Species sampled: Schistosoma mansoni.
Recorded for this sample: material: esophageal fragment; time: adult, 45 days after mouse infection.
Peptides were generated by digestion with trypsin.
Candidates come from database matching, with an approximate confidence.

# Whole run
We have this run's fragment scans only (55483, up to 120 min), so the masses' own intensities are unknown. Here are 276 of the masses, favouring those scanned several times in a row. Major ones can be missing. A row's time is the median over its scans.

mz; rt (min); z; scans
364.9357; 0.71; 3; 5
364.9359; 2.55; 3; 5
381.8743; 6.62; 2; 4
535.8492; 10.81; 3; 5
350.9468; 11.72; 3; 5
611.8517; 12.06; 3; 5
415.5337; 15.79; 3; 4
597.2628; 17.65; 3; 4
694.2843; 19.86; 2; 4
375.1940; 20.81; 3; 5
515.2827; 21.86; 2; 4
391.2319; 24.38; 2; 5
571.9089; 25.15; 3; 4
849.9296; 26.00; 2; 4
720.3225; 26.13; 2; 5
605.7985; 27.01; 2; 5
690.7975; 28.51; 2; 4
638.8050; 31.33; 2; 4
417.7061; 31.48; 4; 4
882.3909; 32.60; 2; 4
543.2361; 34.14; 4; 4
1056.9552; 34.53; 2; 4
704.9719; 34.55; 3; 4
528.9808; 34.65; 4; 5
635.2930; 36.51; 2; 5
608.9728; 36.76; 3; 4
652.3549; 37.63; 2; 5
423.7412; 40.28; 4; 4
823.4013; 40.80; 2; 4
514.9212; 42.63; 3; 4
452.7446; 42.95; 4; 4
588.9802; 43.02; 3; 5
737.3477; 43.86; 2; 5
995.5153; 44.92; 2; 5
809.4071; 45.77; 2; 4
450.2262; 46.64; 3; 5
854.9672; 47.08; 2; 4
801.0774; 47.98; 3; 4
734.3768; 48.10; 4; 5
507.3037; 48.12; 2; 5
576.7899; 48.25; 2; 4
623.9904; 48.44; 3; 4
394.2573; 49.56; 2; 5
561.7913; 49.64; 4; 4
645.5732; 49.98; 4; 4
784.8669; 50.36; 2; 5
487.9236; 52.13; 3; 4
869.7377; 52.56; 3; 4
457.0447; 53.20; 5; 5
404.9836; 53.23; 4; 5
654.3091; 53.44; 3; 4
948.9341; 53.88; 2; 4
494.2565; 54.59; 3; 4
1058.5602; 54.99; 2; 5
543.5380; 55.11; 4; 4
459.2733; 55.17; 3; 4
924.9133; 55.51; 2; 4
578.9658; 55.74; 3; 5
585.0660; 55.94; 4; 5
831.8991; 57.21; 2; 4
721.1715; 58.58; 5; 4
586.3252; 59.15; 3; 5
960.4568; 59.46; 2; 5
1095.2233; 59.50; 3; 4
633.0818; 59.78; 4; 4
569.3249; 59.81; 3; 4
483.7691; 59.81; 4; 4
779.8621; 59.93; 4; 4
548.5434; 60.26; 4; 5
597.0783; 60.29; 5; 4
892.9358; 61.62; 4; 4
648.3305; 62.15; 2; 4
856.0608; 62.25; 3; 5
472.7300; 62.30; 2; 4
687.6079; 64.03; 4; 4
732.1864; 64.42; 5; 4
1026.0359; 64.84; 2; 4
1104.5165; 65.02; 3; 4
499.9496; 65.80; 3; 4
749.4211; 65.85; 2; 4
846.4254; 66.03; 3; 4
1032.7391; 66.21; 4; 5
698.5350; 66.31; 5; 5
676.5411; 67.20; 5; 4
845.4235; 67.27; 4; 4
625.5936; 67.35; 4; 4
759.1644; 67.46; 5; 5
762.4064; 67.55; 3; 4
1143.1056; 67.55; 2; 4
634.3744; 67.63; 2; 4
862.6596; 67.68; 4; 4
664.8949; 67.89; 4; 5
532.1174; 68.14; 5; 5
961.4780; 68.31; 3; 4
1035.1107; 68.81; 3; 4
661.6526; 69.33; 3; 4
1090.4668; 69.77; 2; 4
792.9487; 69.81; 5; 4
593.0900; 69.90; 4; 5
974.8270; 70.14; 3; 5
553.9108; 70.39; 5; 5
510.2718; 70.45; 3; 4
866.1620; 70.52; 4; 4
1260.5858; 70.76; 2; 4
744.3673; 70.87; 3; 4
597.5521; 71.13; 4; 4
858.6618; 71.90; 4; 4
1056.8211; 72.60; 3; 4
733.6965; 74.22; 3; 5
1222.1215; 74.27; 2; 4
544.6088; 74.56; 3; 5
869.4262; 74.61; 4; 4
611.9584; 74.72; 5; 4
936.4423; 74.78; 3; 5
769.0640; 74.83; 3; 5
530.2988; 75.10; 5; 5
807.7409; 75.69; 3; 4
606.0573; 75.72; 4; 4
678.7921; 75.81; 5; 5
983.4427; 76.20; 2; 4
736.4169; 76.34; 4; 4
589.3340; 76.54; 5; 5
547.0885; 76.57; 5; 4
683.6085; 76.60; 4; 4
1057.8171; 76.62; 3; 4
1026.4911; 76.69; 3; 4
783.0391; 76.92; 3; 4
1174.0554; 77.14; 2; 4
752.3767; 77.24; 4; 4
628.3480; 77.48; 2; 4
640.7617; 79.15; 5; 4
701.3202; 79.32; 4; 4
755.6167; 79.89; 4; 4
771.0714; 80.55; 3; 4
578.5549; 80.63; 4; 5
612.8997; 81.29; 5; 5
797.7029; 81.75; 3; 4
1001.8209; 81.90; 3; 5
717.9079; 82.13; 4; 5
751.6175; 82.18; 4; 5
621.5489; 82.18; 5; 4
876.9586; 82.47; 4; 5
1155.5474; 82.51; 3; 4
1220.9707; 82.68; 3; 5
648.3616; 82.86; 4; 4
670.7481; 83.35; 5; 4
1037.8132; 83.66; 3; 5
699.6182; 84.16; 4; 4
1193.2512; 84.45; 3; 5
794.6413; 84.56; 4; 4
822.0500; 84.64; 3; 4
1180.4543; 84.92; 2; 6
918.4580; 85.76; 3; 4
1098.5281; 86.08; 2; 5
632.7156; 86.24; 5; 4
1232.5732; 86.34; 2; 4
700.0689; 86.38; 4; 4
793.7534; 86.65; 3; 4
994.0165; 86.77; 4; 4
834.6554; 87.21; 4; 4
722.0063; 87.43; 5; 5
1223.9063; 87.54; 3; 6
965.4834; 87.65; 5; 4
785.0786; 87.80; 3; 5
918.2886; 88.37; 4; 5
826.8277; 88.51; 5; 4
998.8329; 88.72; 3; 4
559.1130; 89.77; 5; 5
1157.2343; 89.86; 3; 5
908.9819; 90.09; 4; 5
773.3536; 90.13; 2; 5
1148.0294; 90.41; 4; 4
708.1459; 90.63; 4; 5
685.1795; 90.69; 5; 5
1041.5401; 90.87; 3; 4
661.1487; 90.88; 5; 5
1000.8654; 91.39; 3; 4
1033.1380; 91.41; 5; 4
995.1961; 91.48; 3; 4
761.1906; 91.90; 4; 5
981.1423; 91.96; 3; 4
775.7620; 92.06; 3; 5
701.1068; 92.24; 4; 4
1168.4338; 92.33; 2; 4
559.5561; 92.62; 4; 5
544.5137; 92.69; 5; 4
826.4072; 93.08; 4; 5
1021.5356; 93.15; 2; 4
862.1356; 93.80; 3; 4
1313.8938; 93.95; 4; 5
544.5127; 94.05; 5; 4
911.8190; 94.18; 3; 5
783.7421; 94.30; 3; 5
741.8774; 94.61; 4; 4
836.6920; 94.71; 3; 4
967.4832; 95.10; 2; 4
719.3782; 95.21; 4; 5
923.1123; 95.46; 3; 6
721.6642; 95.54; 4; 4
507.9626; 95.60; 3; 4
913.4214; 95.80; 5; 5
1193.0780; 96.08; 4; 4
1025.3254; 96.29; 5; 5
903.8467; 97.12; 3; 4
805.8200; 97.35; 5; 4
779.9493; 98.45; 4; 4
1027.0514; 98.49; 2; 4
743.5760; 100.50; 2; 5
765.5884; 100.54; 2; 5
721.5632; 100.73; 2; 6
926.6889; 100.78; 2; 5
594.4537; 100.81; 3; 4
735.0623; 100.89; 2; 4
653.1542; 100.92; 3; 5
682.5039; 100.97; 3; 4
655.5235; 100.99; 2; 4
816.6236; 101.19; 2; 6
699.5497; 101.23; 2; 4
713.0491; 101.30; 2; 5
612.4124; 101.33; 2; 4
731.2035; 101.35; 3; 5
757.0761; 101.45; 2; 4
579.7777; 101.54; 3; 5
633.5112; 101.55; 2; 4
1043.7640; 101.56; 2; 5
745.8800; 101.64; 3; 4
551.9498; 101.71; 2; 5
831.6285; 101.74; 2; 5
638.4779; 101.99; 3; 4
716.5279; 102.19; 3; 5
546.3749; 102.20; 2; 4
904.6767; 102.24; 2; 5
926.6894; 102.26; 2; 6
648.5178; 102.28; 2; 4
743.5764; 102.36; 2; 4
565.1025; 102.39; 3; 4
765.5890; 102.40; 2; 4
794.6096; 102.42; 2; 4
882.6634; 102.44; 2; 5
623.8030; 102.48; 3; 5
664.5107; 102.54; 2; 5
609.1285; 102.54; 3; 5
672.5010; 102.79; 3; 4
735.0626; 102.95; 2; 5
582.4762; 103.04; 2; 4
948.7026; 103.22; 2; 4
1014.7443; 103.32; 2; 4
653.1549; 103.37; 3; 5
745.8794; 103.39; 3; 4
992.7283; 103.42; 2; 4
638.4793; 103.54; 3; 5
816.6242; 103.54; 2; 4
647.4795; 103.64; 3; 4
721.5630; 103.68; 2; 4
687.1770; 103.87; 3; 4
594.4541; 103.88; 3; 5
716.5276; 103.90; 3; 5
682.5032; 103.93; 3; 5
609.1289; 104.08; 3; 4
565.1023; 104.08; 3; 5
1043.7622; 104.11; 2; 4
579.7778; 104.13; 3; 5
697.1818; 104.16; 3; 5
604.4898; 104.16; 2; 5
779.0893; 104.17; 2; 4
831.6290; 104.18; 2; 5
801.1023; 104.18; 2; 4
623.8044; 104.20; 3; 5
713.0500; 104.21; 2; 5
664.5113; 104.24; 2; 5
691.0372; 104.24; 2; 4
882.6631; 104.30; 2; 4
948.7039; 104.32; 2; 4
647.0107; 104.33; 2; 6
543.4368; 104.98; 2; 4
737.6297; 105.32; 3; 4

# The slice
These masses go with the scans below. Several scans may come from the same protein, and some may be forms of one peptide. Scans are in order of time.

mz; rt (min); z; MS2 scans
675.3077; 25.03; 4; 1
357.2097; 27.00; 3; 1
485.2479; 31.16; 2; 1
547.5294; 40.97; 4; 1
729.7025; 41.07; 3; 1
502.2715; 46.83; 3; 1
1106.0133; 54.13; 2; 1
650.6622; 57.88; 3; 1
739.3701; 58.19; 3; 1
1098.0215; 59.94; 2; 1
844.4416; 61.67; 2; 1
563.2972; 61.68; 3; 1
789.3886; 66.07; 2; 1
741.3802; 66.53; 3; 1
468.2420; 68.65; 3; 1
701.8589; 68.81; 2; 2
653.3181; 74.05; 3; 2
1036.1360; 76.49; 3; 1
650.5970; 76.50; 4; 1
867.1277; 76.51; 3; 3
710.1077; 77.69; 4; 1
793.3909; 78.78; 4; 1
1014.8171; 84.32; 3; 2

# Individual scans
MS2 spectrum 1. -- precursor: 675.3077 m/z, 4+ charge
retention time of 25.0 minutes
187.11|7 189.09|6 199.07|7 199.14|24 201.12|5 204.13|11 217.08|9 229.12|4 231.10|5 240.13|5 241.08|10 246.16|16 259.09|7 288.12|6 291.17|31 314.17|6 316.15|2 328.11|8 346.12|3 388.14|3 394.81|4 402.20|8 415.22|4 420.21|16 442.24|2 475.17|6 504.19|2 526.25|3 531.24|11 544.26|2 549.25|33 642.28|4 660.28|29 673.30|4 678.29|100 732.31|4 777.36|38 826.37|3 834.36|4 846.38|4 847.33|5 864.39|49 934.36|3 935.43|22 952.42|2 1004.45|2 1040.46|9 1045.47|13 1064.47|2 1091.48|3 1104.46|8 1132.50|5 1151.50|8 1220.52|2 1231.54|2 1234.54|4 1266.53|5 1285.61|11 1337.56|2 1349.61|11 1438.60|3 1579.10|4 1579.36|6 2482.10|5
Candidates, best first:
- VVDTEEKEDSKTADSEASVEEESGK [0.99]
From: HATPase_c domain-containing protein (A0A5K4FAB9)
Explained peaks:
y2	204.13
y3	291.17
y4	420.21
y5	549.25
y6	678.29
y7	777.36
y8	864.39
y9	935.43
y10	1064.47
y11	1151.50
y12	1266.53
y13	1337.56
b2	199.14
b3	314.17
b4	415.22
b5	544.26
b6	673.30
b9	1045.47
b10	1132.50
y2-NH3	187.11
y4-H2O	402.20
y5-H2O	531.24
y6-H2O	660.28
y8-H2O	846.38
y19-H2O(2+)	1004.45
b5-H2O	526.25
b18-H2O(2+)	952.42
p(2+)	1349.61
internal DT-CO	189.09
internal DT-H2O	199.07
internal VE-CO	201.12
internal DT	217.08
internal VE	229.12
internal TE	231.10
internal EE-H2O	241.08
internal EE	259.09
internal TAD	288.12
internal VDT	316.15
internal DTE-H2O	328.11
internal DTE	346.12
internal EEE	388.14
internal DTEE	475.17

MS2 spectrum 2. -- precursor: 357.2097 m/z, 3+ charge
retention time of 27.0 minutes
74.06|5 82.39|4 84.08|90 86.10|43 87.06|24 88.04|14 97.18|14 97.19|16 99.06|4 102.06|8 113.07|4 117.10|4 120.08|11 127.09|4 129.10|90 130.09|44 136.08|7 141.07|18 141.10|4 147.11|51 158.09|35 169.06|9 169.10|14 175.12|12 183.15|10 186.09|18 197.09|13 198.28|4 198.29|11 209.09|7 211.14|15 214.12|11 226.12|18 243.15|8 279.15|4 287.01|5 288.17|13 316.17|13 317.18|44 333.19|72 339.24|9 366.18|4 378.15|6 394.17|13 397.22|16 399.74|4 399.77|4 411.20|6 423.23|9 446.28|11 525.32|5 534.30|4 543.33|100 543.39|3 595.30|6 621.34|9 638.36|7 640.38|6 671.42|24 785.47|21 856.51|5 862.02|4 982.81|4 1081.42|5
Candidates, best first:
- VNANKPIWK [0.99]
From: HATPase_c domain-containing protein (A0A5K4FAB9)
Explained peaks:
y1	147.11
y1(2+)	74.06
y2	333.19
y3	446.28
y4	543.33
y5	671.42
y6	785.47
y7	856.51
b2	214.12
y1-H2O	129.10
y1-NH3	130.09
y2-NH3	316.17
y4-H2O	525.32
b2-NH3	197.09
internal KPI	339.24
internal PIW	397.22
K-NH3 immonium	84.08
L/I immonium	86.10
N immonium	87.06

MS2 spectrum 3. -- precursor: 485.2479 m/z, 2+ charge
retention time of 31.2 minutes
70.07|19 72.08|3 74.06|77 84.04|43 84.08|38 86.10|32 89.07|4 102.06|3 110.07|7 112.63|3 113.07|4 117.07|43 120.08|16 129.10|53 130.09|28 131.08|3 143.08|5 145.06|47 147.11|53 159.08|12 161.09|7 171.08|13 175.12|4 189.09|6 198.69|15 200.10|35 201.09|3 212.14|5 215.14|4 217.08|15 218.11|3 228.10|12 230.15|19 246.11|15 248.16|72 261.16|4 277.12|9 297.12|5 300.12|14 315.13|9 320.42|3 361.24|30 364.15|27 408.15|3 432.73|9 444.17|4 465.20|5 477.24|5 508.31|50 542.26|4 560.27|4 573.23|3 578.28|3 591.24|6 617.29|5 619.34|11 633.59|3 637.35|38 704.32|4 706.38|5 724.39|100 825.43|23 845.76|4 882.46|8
Candidates, best first:
- SGTSEFLTK [0.99]
From: HATPase_c domain-containing protein (A0A5K4FAB9)
Explained peaks:
y1	147.11
y2	248.16
y3	361.24
y4	508.31
y5	637.35
y6	724.39
y7	825.43
y8	882.46
b2	145.06
b3	246.11
y1-H2O	129.10
y1-NH3	130.09
y2-H2O	230.15
y5-H2O	619.34
y6-H2O	706.38
y8-H2O(2+)	432.73
b3-H2O	228.10
b4-H2O	315.13
b5-H2O	444.17
b6-H2O	591.24
b7-H2O	704.32
a2	117.07
a3	218.11
internal GT-CO	131.08
internal GT	159.08
internal TS-CO	161.09
internal TS-H2O	171.08
internal TS	189.09
internal LT	215.14
internal SE	217.08
internal FL	261.16
internal EF	277.12
internal SEF	364.15
internal TSEF	465.20
internal SEFL	477.24
T immonium	74.06
E-H2O immonium	84.04
K-NH3 immonium	84.08
L/I immonium	86.10
E immonium	102.06
F immonium	120.08

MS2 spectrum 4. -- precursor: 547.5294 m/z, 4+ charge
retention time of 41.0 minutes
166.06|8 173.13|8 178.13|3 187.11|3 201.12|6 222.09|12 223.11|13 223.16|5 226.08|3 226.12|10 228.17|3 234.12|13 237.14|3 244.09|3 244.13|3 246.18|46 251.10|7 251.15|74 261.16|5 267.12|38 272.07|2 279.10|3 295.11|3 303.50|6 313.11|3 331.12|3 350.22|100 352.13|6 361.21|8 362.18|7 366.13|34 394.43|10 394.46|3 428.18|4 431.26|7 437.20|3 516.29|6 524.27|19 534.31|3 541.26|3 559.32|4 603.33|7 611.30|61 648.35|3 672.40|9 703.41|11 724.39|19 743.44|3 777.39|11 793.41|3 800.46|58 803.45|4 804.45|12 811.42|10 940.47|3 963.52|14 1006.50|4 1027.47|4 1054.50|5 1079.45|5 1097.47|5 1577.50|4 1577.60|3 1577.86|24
Candidates, best first:
- LHVPSNELDKNESLSYDVK [0.99]
From: Aminotran_1_2 domain-containing protein (A0A5K4F0J2)
Explained peaks:
y2	246.18
y3	361.21
y4	524.27
y5	611.30
y6	724.39
y7	811.42
y8	940.47
y9	1054.50
b2	251.15
b3	350.22
b5	534.31
b6	648.35
b7	777.39
y2-H2O	228.17
y7-H2O	793.41
b5-H2O	516.29
a2	223.16
internal SL-CO	173.13
internal SL	201.12
internal SY-CO	223.11
internal NE-H2O	226.08
internal HV	237.14
internal NE	244.09
internal DK	244.13
internal SY	251.10
internal YD	279.10
internal SNE-H2O	313.11
internal SNE	331.12
internal SYD	366.13
internal PSNE	428.18
internal PSNEL	541.26
Further peaks fit a co-eluting peptide: MYGALQGLNK (2+), giving y2 261.16, b2 295.11, b3 352.13, y4 431.26, y5 559.32, y6 672.40, y7 743.44, y8 800.46, y9 963.52

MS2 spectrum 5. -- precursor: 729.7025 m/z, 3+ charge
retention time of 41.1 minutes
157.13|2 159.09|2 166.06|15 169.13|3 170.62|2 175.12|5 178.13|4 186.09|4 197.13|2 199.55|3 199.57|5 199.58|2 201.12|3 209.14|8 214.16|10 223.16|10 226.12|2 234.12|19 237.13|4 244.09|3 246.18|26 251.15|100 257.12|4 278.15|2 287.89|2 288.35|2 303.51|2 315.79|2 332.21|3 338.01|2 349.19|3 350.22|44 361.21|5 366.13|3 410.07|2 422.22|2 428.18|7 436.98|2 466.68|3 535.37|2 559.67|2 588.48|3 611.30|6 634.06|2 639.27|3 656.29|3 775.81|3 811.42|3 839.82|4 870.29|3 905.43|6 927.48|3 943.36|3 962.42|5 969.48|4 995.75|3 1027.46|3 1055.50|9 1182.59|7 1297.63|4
The same neutral mass as scan 4, in a different charge state and at about the same time. Recurring here: scan 4's b2, b3, y2, y3, y5 and y7.
Candidates, best first:
- LHVPSNELDKNESLSYDVK [0.90]
From: Aminotran_1_2 domain-containing protein (A0A5K4F0J2)
Explained peaks:
y2	246.18
y3	361.21
y5	611.30
y7	811.42
y11	1297.63
b2	251.15
b3	350.22
b3-H2O	332.21
b16-NH3(2+)	905.43
a2	223.16
internal VP-CO	169.13
internal VP	197.13
internal SL	201.12
internal HV-CO	209.14
internal HV	237.13
internal NE	244.09
internal SYD	366.13
internal PSNE	428.18
internal PSNELD	656.29

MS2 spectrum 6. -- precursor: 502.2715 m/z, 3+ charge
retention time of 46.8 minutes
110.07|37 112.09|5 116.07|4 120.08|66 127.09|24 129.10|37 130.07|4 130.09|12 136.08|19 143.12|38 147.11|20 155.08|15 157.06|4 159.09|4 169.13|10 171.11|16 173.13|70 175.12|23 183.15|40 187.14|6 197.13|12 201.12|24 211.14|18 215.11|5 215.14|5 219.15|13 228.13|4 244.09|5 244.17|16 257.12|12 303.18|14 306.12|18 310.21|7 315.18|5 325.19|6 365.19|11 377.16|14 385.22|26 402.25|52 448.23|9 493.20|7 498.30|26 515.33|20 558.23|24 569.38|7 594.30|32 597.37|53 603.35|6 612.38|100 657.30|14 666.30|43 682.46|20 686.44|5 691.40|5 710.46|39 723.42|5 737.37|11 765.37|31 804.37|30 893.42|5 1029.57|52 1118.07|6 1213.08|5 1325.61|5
Candidates, best first:
- AGVHWDVQPIVAGR [0.99]
From: Ubiquitin-specific peptidase 9X (C19 family) (A0A3Q0KQ99)
Explained peaks:
y1	175.12
y3	303.18
y4	402.25
y5	515.33
y6	612.38
b3	228.13
b4	365.19
b6	666.30
b7	765.37
b8	893.42
y2-NH3	215.11
y4-NH3	385.22
y5-NH3	498.30
y7-NH3	723.42
a7	737.37
internal PIV	310.21
internal VQP	325.19
H immonium	110.07
R-NH3 immonium	112.09
W immonium	159.09

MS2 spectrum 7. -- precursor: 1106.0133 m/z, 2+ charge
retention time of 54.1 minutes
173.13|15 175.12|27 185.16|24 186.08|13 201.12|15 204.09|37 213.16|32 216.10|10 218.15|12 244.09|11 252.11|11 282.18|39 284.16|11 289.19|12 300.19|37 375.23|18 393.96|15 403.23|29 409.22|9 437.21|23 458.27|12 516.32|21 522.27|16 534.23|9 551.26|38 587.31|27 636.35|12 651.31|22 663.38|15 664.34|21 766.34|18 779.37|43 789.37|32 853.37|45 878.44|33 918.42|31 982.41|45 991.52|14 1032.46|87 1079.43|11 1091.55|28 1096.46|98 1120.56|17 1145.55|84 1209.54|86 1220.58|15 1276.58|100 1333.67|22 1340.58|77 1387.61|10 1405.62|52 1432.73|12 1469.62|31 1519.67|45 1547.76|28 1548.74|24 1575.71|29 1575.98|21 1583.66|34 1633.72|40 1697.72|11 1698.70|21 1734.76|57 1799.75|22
Candidates, best first:
- VLSLTNNEMLNESDEM[+15.9949]SIR [0.99]
From: HATPase_c domain-containing protein (A0A5K4FAB9)
Explained peaks:
y1	175.12
y3	375.23
y4	522.27
y5	651.31
y6	766.34
y7	853.37
y8	982.41
y9	1096.46
y10	1209.54
y11	1340.58
y12	1469.62
y13	1583.66
y14	1697.72
b2	213.16
b3	300.19
y4-CH4SO	458.27
y5-CH4SO	587.31
y7-CH4SO	789.37
y8-CH4SO	918.42
y9-CH4SO	1032.46
y9-NH3	1079.43
y10-CH4SO	1145.55
y11-CH4SO	1276.58
y12-CH4SO	1405.62
y13-CH4SO	1519.67
y14-CH4SO	1633.72
y15-CH4SO	1734.76
b3-H2O	282.18
a2	185.16
Further peaks fit a co-eluting peptide: LGEHNIDVLEGNEQFINAAK (2+), giving y2 218.15, y3 289.19, y4 403.23, b4 437.21, y5 516.32, b5 551.26, y6 663.38, b6 664.34, b7 779.37, b8 878.44, b9 991.52, y10 1091.55, b10 1120.56, y11 1220.58, y12 1333.67, y14 1547.76

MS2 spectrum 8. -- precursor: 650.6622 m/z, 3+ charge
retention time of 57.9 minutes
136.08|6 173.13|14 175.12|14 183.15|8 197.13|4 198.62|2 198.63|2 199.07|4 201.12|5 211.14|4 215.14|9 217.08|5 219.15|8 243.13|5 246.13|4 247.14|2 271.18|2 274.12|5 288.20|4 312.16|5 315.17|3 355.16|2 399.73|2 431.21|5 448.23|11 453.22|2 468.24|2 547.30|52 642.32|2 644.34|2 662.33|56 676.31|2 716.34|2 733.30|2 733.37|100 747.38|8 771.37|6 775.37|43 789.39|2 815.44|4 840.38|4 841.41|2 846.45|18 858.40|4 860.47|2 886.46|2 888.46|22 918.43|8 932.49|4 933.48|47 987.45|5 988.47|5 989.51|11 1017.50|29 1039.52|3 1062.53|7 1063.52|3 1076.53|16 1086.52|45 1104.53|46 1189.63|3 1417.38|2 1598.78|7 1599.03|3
Candidates, best first:
- VFNREELESIADVC[+57.0215]IR [0.99]
From: Aminotran_1_2 domain-containing protein (A0A5K4F0J2)
Explained peaks:
y1	175.12
y2	288.20
y3	448.23
y4	547.30
y5	662.33
y6	733.37
y7	846.45
y8	933.48
y9	1062.53
b2	247.14
b6	775.37
b7	888.46
b8	1017.50
b9	1104.53
y2-NH3	271.18
y3-NH3	431.21
y6-NH3	716.34
b9-H2O	1086.52
a2	219.15
a6	747.38
a7	860.47
a8	989.51
a9	1076.53
internal SI-CO	173.13
internal ES-H2O	199.07
internal SI	201.12
internal EL-CO	215.14
internal ES	217.08
internal EL	243.13
internal C[+57.0215]I-CO	246.13
internal C[+57.0215]I	274.12

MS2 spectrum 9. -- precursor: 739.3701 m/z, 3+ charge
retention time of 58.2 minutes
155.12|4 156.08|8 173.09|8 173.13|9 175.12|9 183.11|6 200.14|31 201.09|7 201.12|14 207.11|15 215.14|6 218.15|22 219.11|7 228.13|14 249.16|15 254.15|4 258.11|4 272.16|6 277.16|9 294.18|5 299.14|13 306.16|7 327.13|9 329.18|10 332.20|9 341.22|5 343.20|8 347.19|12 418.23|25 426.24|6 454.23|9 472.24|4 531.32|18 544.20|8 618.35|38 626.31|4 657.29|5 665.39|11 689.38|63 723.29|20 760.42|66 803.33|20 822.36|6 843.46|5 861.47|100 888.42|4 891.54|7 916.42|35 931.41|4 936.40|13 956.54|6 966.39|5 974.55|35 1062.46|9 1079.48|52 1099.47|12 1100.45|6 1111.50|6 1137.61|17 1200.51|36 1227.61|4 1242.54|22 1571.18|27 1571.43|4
Candidates, best first:
- MKNGQEDIYYLTAASIAEAK [0.99]
From: HATPase_c domain-containing protein (A0A5K4FAB9)
Explained peaks:
y2	218.15
y3	347.19
y4	418.23
y5	531.32
y6	618.35
y7	689.38
y8	760.42
y9	861.47
y10	974.55
y11	1137.61
b7	803.33
b8	916.42
b9	1079.48
b10	1242.54
y2-H2O	200.14
y2-NH3	201.12
y3-H2O	329.18
y9-H2O	843.46
y10-H2O	956.54
b9-NH3	1062.46
a8	888.42
internal TA	173.09
internal AE	201.09
internal LT	215.14
internal IY-CO	249.16
internal ASI-H2O	254.15
internal QE	258.11
internal ASI	272.16
internal IY	277.16
internal YY-CO	299.14
internal YY	327.13
internal AASI	343.20

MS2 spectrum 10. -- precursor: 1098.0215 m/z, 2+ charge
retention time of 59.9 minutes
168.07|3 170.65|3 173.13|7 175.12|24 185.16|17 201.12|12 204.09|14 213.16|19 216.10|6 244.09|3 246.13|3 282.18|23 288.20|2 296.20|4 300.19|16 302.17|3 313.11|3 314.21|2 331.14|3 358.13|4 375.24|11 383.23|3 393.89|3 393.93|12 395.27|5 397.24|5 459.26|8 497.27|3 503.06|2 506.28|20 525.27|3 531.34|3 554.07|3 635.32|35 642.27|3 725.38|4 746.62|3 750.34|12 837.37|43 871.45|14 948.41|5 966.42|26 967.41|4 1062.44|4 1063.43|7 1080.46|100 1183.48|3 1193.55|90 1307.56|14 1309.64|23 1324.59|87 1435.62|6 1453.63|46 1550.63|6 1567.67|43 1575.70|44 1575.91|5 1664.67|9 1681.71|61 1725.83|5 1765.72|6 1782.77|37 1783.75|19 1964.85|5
Against scan 7, the neutral mass is about 15.98 Da lighter. Recurring here: scan 7's b2, b3, y1 and y3. Moved by the same mass: scan 7's y4 to 506.28, y5 to 635.32, y6 to 750.34, y7 to 837.37, y8 to 966.42.
Candidates, best first:
- VLSLTNNEMLNESDEMSIR [0.99]
From: HATPase_c domain-containing protein (A0A5K4FAB9)
Explained peaks:
y1	175.12
y2	288.20
y3	375.24
y4	506.28
y5	635.32
y6	750.34
y7	837.37
y8	966.42
y9	1080.46
y10	1193.55
y11	1324.59
y12	1453.63
y13	1567.67
y14	1681.71
y15	1782.77
b2	213.16
b3	300.19
b8	871.45
y8-H2O	948.41
y9-H2O	1062.44
y9-NH3	1063.43
y11-NH3	1307.56
y12-H2O	1435.62
y13-NH3	1550.63
y17-H2O	1964.85
b3-H2O	282.18
b4-H2O	395.27
b7-NH3	725.38
a2	185.16
internal LS-CO	173.13
internal LS	201.12
internal TN	216.10
internal NE	244.09
internal LSL-H2O	296.20
internal SLT	302.17
internal LSL	314.21
internal NNE	358.13

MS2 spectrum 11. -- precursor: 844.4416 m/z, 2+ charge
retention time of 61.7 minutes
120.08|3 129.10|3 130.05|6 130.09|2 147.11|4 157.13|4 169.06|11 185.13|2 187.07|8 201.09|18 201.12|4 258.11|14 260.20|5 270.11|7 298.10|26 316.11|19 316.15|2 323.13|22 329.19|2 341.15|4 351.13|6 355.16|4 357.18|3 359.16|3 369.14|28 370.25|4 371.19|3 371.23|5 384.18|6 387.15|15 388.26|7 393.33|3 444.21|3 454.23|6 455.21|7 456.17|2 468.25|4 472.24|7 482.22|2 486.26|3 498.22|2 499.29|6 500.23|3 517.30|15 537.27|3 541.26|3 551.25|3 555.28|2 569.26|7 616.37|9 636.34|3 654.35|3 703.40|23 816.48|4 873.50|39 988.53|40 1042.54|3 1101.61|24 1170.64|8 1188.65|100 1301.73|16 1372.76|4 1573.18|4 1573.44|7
Candidates, best first:
- EGEAISLDGLSVEQLK [0.99]
From: HATPase_c domain-containing protein (A0A5K4FAB9)
Explained peaks:
y1	147.11
y2	260.20
y3	388.26
y4	517.30
y5	616.37
y6	703.40
y7	816.48
y8	873.50
y9	988.53
y10	1101.61
y11	1188.65
y12	1301.73
y13	1372.76
b2	187.07
b3	316.11
b4	387.15
b5	500.23
y1-H2O	129.10
y1-NH3	130.09
y3-H2O	370.25
y3-NH3	371.23
y4-H2O	499.29
y9-NH3(2+)	486.26
y11-H2O	1170.64
b2-H2O	169.06
b3-H2O	298.10
b4-H2O	369.14
b5-H2O	482.22
b6-H2O	569.26
a4	359.16
a5	472.24
internal AI-CO	157.13
internal AI	185.13
internal EA	201.09
internal IS	201.12
internal EQ	258.11
internal SLD	316.15
internal VEQ	357.18
internal EQL	371.19
internal SVEQ	444.21

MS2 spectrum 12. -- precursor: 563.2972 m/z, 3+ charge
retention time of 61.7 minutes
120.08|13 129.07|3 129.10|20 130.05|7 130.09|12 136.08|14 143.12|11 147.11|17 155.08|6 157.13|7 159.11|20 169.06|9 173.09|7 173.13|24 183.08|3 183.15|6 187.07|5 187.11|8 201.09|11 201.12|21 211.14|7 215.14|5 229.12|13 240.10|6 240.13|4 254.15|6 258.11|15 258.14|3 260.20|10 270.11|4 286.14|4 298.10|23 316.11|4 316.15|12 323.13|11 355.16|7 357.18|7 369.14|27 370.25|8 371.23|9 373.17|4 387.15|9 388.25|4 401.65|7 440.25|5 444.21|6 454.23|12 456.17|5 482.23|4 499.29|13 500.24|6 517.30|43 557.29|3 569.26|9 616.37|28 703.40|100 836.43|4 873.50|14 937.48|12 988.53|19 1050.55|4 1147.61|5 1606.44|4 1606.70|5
The same neutral mass as scan 11, in a different charge state and at about the same time. Recurring here: that scan's y1, y2, y3, y4, y5, y6, y8 and y9.
Candidates, best first:
- EGEAISLDGLSVEQLK [0.99]
From: HATPase_c domain-containing protein (A0A5K4FAB9)
Explained peaks:
y1	147.11
y2	260.20
y3	388.25
y4	517.30
y5	616.37
y6	703.40
y8	873.50
y9	988.53
b2	187.07
b3	316.11
b4	387.15
b5	500.24
y1-H2O	129.10
y1-NH3	130.09
y3-H2O	370.25
y3-NH3	371.23
y4-H2O	499.29
b2-H2O	169.06
b3-H2O	298.10
b4-H2O	369.14
b5-H2O	482.23
b6-H2O	569.26
p-H2O(3+)	557.29
internal SV-CO	159.11
internal EA-CO	173.09
internal IS-CO	173.13
internal EA-H2O	183.08
internal SV	187.11
internal EA	201.09
internal IS	201.12
internal LD	229.12
internal EQ-H2O	240.10
internal GLS-H2O	240.13
internal EQ	258.11
internal GLS	258.14
internal LDG	286.14
internal SLD	316.15
internal VEQ	357.18
internal SLDG	373.17
internal SVEQ	444.21

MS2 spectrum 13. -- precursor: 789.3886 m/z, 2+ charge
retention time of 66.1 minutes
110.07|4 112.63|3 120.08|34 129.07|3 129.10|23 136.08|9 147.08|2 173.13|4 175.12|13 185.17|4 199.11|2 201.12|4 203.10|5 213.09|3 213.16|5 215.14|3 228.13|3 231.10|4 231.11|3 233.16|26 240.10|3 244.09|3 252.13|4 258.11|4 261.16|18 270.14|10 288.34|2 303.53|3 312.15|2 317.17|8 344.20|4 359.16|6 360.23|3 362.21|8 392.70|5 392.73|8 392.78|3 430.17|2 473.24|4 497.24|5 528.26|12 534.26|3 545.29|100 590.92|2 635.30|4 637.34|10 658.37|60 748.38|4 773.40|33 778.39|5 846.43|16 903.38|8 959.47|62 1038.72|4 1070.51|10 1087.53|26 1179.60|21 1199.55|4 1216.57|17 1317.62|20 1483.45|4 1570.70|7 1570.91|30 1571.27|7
Candidates, best first:
- IFTEQWDIPC[+57.0215]LR [0.90]
From: Ubiquitin-specific peptidase 9X (C19 family) (A0A3Q0KQ99)
Explained peaks:
y1	175.12
y4	545.29
y5	658.37
y6	773.40
y7	959.47
y8	1087.53
y9	1216.57
y10	1317.62
b2	261.16
b3	362.21
y4-NH3	528.26
y8-NH3	1070.51
y9-NH3	1199.55
b3-H2O	344.20
b4-H2O	473.24
b7-NH3	903.38
a2	233.16
internal TE-CO	203.10
internal TE-H2O	213.09
internal TE	231.10
internal EQ-H2O	240.10
internal EQ	258.11
internal TEQ	359.16
internal QWD	430.17
F immonium	120.08

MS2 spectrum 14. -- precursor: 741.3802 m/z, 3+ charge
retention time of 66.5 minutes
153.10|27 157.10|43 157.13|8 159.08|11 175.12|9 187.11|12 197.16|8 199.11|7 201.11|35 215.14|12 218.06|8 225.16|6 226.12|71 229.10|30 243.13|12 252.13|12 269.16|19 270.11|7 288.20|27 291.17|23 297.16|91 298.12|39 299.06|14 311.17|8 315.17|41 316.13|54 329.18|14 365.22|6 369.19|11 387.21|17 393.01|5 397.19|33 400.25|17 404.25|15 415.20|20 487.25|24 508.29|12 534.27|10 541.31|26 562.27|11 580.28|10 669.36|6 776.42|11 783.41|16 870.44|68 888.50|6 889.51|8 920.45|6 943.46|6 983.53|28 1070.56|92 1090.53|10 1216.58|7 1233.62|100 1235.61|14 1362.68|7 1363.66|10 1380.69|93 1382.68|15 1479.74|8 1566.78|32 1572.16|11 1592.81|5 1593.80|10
Candidates, best first:
- GVSAIPMSVFYSISNQHLGSK [0.99]
From: Aminotran_1_2 domain-containing protein (A0A5K4F0J2)
Explained peaks:
y3	291.17
y4	404.25
y5	541.31
y6	669.36
y7	783.41
y8	870.44
y9	983.53
y10	1070.56
y11	1233.62
y12	1380.69
y14	1566.78
b2	157.10
b4	315.17
y11-NH3	1216.58
y12-H2O	1362.68
y12-NH3	1363.66
b3-H2O	226.12
b4-H2O	297.16
internal SA	159.08
internal VS	187.11
internal PM-CO	201.11
internal PM	229.10
internal PMS-H2O	298.12
internal PMS	316.13
internal PMSV	415.20
internal PMSVF	562.27

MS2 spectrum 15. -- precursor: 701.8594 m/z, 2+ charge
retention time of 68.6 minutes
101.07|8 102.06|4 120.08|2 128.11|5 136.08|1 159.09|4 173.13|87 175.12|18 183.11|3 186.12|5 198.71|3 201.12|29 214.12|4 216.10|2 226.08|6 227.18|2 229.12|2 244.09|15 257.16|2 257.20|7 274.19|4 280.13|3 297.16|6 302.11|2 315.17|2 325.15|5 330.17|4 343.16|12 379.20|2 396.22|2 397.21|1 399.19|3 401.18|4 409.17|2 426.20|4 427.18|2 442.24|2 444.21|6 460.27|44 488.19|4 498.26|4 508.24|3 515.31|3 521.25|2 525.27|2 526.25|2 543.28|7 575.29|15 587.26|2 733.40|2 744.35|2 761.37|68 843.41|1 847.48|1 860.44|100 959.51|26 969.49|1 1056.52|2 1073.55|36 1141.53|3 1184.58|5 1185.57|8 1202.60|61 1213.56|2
Candidates, best first:
- TVENVVWDWVR [0.99]
From: HATPase_c domain-containing protein (A0A5K4FAB9)
Explained peaks:
y1	175.12
y2	274.19
y3	460.27
y4	575.29
y5	761.37
y6	860.44
y7	959.51
y8	1073.55
y9	1202.60
b2	201.12
b3	330.17
b4	444.21
b5	543.28
y2-NH3	257.16
y5-NH3	744.35
y6-NH3	843.41
y8-NH3	1056.52
y9-H2O	1184.58
y9-NH3	1185.57
b2-H2O	183.11
b4-H2O	426.20
b4-NH3	427.18
b5-H2O	525.27
b5-NH3	526.25
a2	173.13
internal NV-CO	186.12
internal NV	214.12
internal EN-CO	216.10
internal EN-H2O	226.08
internal VE	229.12
internal EN	244.09
internal WD	302.11
internal VEN-H2O	325.15
internal VEN	343.16
internal VWD	401.18
internal WDW	488.19
internal VWDW	587.26
E immonium	102.06
W immonium	159.09

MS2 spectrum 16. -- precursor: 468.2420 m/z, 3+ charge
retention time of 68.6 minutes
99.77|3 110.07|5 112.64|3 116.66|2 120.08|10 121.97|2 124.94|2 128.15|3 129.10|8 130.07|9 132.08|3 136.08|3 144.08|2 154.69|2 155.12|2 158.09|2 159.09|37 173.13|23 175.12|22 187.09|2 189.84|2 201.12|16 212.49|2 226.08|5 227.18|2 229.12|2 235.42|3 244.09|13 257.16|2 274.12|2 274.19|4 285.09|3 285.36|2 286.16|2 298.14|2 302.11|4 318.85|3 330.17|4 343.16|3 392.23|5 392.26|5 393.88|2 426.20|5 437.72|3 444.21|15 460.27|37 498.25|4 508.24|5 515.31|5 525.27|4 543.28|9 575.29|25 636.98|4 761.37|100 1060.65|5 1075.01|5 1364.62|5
The same neutral mass as scan 15, in a different charge state and at about the same time. The peaks in common include scan 15's b3, b4, b5, y1, y2, y3, y4 and y5.
Candidates, best first:
- TVENVVWDWVR [0.99]
From: HATPase_c domain-containing protein (A0A5K4FAB9)
Explained peaks:
y1	175.12
y2	274.19
y3	460.27
y4	575.29
y5	761.37
b2	201.12
b3	330.17
b4	444.21
b5	543.28
y1-NH3	158.09
y2-NH3	257.16
b4-H2O	426.20
b5-H2O	525.27
a2	173.13
internal EN-H2O	226.08
internal VE	229.12
internal EN	244.09
internal WD-CO	274.12
internal VW	286.16
internal WD	302.11
internal VEN	343.16
W immonium	159.09

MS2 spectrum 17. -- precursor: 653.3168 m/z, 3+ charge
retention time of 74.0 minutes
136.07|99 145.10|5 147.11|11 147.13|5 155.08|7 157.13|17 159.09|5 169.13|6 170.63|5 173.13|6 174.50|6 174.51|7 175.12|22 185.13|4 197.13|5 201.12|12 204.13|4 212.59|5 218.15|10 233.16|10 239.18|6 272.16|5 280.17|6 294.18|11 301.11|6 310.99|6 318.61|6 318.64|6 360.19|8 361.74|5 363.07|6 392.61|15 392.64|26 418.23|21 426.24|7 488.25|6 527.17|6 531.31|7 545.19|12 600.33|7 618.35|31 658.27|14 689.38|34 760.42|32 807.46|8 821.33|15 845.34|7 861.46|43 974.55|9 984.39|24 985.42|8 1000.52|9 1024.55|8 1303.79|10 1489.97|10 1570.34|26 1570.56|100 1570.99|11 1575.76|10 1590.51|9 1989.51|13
Relative to scan 9, this peptide measures about 258.16 Da lighter. The peaks in common include that scan's y2, y4, y5, y6, y7, y8, y9 and y10. Moved by the same mass: that scan's b7 to 545.19 (b5 here), b8 to 658.27 (b6 here), b9 to 821.33 (b7 here), b10 to 984.39 (b8 here).
Candidates, best first:
- N[+0.9840]GQEDIYYLTAASIAEAK [0.95]
From: HATPase_c domain-containing protein (A0A5K4FAB9)
Explained peaks:
y1	147.11
y2	218.15
y4	418.23
y5	531.31
y6	618.35
y7	689.38
y8	760.42
y9	861.46
y10	974.55
b3	301.11
b5	545.19
b6	658.27
b7	821.33
b8	984.39
y2-NH3	201.12
y6-H2O	600.33
b5-H2O	527.17
internal IA-CO	157.13
internal IA	185.13
internal ASI	272.16

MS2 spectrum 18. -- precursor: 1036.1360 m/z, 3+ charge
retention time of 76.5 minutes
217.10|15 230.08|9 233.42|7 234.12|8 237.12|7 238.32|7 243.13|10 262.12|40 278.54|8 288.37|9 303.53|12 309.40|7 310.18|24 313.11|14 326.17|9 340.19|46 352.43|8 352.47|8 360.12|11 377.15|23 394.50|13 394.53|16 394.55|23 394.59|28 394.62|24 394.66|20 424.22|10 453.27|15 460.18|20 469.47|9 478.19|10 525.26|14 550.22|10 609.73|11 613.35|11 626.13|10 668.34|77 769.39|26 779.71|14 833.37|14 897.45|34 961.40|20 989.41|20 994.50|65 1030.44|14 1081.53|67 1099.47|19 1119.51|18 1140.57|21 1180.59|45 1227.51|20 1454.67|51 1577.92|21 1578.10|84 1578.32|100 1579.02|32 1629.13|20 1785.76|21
Candidates, best first:
- FNDTYVEPIELTDDLLEHEC[+57.0215]FGGTYK picked at isotope +1 [0.90]
From: Ubiquitin-specific peptidase 9X (C19 family) (A0A3Q0KQ99)
Explained peaks:
y2	310.18
y5	525.26
y8	961.40
y10	1227.51
b2	262.12
b3	377.15
b4	478.19
y14-H2O(2+)	833.37
b3-NH3	360.12
b4-H2O	460.18
a2	234.12

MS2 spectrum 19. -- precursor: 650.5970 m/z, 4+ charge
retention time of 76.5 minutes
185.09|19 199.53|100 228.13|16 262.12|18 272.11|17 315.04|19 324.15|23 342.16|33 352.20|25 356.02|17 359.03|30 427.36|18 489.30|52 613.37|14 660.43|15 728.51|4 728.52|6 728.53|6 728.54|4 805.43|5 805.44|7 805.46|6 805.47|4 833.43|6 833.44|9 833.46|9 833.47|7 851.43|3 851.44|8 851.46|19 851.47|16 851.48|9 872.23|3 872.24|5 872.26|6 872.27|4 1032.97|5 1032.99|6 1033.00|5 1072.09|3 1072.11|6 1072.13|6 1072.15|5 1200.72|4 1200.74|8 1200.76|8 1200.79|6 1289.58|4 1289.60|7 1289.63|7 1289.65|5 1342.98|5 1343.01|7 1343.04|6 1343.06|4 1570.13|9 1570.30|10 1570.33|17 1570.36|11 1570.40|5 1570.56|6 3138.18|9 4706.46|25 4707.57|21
Candidates, best first:
- TLHIIDTGIGMTEAELTSNLGTIAK [0.60]
- something unlisted [0.40]
From: HATPase_c domain-containing protein (A0A5K4FAB9), if the peptide is right
Explained peaks:
y5	489.30
y24(3+)	833.44
b3	352.20
b8	851.46
b8-H2O	833.46

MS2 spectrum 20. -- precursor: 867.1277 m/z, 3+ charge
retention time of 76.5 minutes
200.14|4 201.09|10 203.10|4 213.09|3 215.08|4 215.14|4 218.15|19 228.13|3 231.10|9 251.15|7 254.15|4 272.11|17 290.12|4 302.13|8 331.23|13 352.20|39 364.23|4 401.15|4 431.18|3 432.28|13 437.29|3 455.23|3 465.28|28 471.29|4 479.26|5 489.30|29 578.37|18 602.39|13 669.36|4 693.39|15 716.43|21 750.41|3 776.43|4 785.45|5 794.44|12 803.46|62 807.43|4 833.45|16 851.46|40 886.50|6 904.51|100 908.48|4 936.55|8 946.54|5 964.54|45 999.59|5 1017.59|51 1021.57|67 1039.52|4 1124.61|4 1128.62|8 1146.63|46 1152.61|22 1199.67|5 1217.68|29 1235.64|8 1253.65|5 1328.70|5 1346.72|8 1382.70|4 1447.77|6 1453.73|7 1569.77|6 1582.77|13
Candidates, best first:
- TLHIIDTGIGMTEAELTSNLGTIAK [0.99]
From: HATPase_c domain-containing protein (A0A5K4FAB9)
Explained peaks:
y2	218.15
y3	331.23
y4	432.28
y5	489.30
y6	602.39
y7	716.43
y8	803.46
y9	904.51
y10	1017.59
y11	1146.63
y12	1217.68
y13	1346.72
y14	1447.77
b2	215.14
b3	352.20
b4	465.28
b5	578.37
b6	693.39
b7	794.44
b8	851.46
b9	964.54
b10	1021.57
b11	1152.61
b12	1253.65
b13	1382.70
b14	1453.73
b15	1582.77
y2-H2O	200.14
y5-H2O	471.29
y8-H2O	785.45
y9-H2O	886.50
y10-H2O	999.59
y11-H2O	1128.62
y12-H2O	1199.67
y13-H2O	1328.70
b7-H2O	776.43
b8-H2O	833.45
b9-H2O	946.54
b12-H2O	1235.64
a4	437.29
a9	936.55
a11	1124.61
internal EA	201.09
internal TE-CO	203.10
internal TE-H2O	213.09
internal NL	228.13
internal TE	231.10
internal LH	251.15
internal GMT-H2O	272.11
internal GMT	290.12
internal TEA	302.13
internal LHI	364.23
internal TEAE	431.18
internal HIID	479.26

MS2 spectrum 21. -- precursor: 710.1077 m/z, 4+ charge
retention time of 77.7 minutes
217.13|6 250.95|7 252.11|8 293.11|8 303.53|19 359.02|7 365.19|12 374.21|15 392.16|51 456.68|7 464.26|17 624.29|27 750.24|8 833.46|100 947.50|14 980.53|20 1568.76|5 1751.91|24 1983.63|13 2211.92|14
Candidates, best first:
- HNLVC[+57.0215]ISDEVYEWLVFPPNQHIK [0.90]
From: Aminotran_1_2 domain-containing protein (A0A5K4F0J2)
Explained peaks:
y7	833.46
y8	980.53
b2	252.11
b3	365.19
b4	464.26
b5	624.29
y14-H2O	1751.91
internal YE	293.11

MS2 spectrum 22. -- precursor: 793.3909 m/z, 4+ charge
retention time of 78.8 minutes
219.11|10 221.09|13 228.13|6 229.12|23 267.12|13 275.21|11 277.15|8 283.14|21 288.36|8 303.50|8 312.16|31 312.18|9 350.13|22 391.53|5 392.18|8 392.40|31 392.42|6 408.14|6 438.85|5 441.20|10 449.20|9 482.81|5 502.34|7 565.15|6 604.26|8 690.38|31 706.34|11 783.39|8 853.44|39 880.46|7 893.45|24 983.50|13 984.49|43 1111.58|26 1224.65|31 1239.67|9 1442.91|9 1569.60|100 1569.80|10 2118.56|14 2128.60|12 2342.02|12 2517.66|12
Candidates, best first:
- KGYEVIYMIDPVDEYMLQSLTEYDKK [0.90]
From: HATPase_c domain-containing protein (A0A5K4FAB9)
Explained peaks:
y2	275.21
y4(2+)	277.15
y6	783.39
y8	983.50
y9	1111.58
y10	1224.65
b6	690.38
b7	853.44
b8	984.49
internal DPV	312.16
internal GYE	350.13
internal YEV	392.18
internal DEY	408.14
internal PVDE	441.20
internal GYEV	449.20
internal PVDEY	604.26

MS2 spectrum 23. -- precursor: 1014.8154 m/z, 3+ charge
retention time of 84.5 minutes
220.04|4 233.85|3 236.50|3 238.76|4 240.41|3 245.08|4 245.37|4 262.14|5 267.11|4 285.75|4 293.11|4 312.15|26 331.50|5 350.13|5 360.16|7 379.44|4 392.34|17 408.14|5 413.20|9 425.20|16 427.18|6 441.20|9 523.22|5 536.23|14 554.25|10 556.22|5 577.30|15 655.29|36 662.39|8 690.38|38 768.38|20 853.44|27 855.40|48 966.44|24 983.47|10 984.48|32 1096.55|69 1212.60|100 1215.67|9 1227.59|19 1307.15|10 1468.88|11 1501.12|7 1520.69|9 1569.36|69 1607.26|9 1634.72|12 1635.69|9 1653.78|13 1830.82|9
Compared with scan 22, this peptide measures about 128.11 Da lighter. Shared peaks include that scan's b6, b7 and b8. Shifted by that mass: scan 22's y6 to 655.29 (y5 here), y8 to 855.40 (y7 here), y9 to 983.47 (y8 here), y10 to 1096.55 (y9 here).
Candidates, best first:
- KGYEVIYMIDPVDEYMLQSLTEYDK [0.99]
From: HATPase_c domain-containing protein (A0A5K4FAB9)
Explained peaks:
y2	262.14
y3	425.20
y4	554.25
y5	655.29
y6	768.38
y7	855.40
y8	983.47
y9	1096.55
y10	1227.59
y13	1634.72
y15	1830.82
b5	577.30
b6	690.38
b7	853.44
b8	984.48
b10	1212.60
y4-H2O	536.23
y8-NH3	966.44
a6	662.39
internal DE	245.08
internal YE	293.11
internal DPV	312.15
internal GYE	350.13
internal MID	360.16
internal DEY	408.14
internal DPVD	427.18
internal PVDE	441.20
internal YMID	523.22

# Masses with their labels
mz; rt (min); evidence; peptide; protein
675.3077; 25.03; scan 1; VVDTEEKEDSKTADSEASVEEESGK; HATPase_c domain-containing protein (A0A5K4FAB9)
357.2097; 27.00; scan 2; VNANKPIWK; HATPase_c domain-containing protein (A0A5K4FAB9)
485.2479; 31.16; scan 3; SGTSEFLTK; HATPase_c domain-containing protein (A0A5K4FAB9)
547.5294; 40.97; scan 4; LHVPSNELDKNESLSYDVK; Aminotran_1_2 domain-containing protein (A0A5K4F0J2)
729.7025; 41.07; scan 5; LHVPSNELDKNESLSYDVK; Aminotran_1_2 domain-containing protein (A0A5K4F0J2)
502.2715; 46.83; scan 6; AGVHWDVQPIVAGR; Ubiquitin-specific peptidase 9X (C19 family) (A0A3Q0KQ99)
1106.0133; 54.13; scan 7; VLSLTNNEMLNESDEM[+15.9949]SIR; HATPase_c domain-containing protein (A0A5K4FAB9)
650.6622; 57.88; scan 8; VFNREELESIADVC[+57.0215]IR; Aminotran_1_2 domain-containing protein (A0A5K4F0J2)
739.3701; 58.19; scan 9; MKNGQEDIYYLTAASIAEAK; HATPase_c domain-containing protein (A0A5K4FAB9)
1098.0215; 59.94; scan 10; VLSLTNNEMLNESDEMSIR; HATPase_c domain-containing protein (A0A5K4FAB9)
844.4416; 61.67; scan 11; EGEAISLDGLSVEQLK; HATPase_c domain-containing protein (A0A5K4FAB9)
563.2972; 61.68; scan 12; EGEAISLDGLSVEQLK; HATPase_c domain-containing protein (A0A5K4FAB9)
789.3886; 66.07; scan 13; IFTEQWDIPC[+57.0215]LR; Ubiquitin-specific peptidase 9X (C19 family) (A0A3Q0KQ99)
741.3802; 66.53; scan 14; GVSAIPMSVFYSISNQHLGSK; Aminotran_1_2 domain-containing protein (A0A5K4F0J2)
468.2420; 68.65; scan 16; TVENVVWDWVR; HATPase_c domain-containing protein (A0A5K4FAB9)
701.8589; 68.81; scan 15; TVENVVWDWVR; HATPase_c domain-containing protein (A0A5K4FAB9)
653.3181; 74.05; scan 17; N[+0.9840]GQEDIYYLTAASIAEAK; HATPase_c domain-containing protein (A0A5K4FAB9)
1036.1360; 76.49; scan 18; FNDTYVEPIELTDDLLEHEC[+57.0215]FGGTYK picked at isotope +1; Ubiquitin-specific peptidase 9X (C19 family) (A0A3Q0KQ99)
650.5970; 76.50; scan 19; TLHIIDTGIGMTEAELTSNLGTIAK (uncertain); HATPase_c domain-containing protein (A0A5K4FAB9), if the peptide is right
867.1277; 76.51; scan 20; TLHIIDTGIGMTEAELTSNLGTIAK; HATPase_c domain-containing protein (A0A5K4FAB9)
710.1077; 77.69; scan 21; HNLVC[+57.0215]ISDEVYEWLVFPPNQHIK; Aminotran_1_2 domain-containing protein (A0A5K4F0J2)
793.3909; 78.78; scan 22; KGYEVIYMIDPVDEYMLQSLTEYDKK; HATPase_c domain-containing protein (A0A5K4FAB9)
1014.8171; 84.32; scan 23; KGYEVIYMIDPVDEYMLQSLTEYDK; HATPase_c domain-containing protein (A0A5K4FAB9)

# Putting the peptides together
- Scans 1, 2, 3, 7, 9, 10, 11, 12, 15, 16, 17, 20, 22 and 23: 11 peptides of HATPase_c domain-containing protein (A0A5K4FAB9). These scans cover residues 52-67, 117-135, 144-177, 289-313, 319-338, 523-542 and 553-578 of its 2600 residues. Scan 19 may belong here too.
- Scans 4, 5, 8, 14 and 21: 4 peptides of Aminotran_1_2 domain-containing protein (A0A5K4F0J2). These scans cover residues 209-247, 366-384 and 394-414 of its 437 residues.
- Scans 6, 13 and 18: 3 peptides of Ubiquitin-specific peptidase 9X (C19 family) (A0A3Q0KQ99). These scans cover residues 109-120, 2487-2500 and 2980-3005 of its 3898 residues.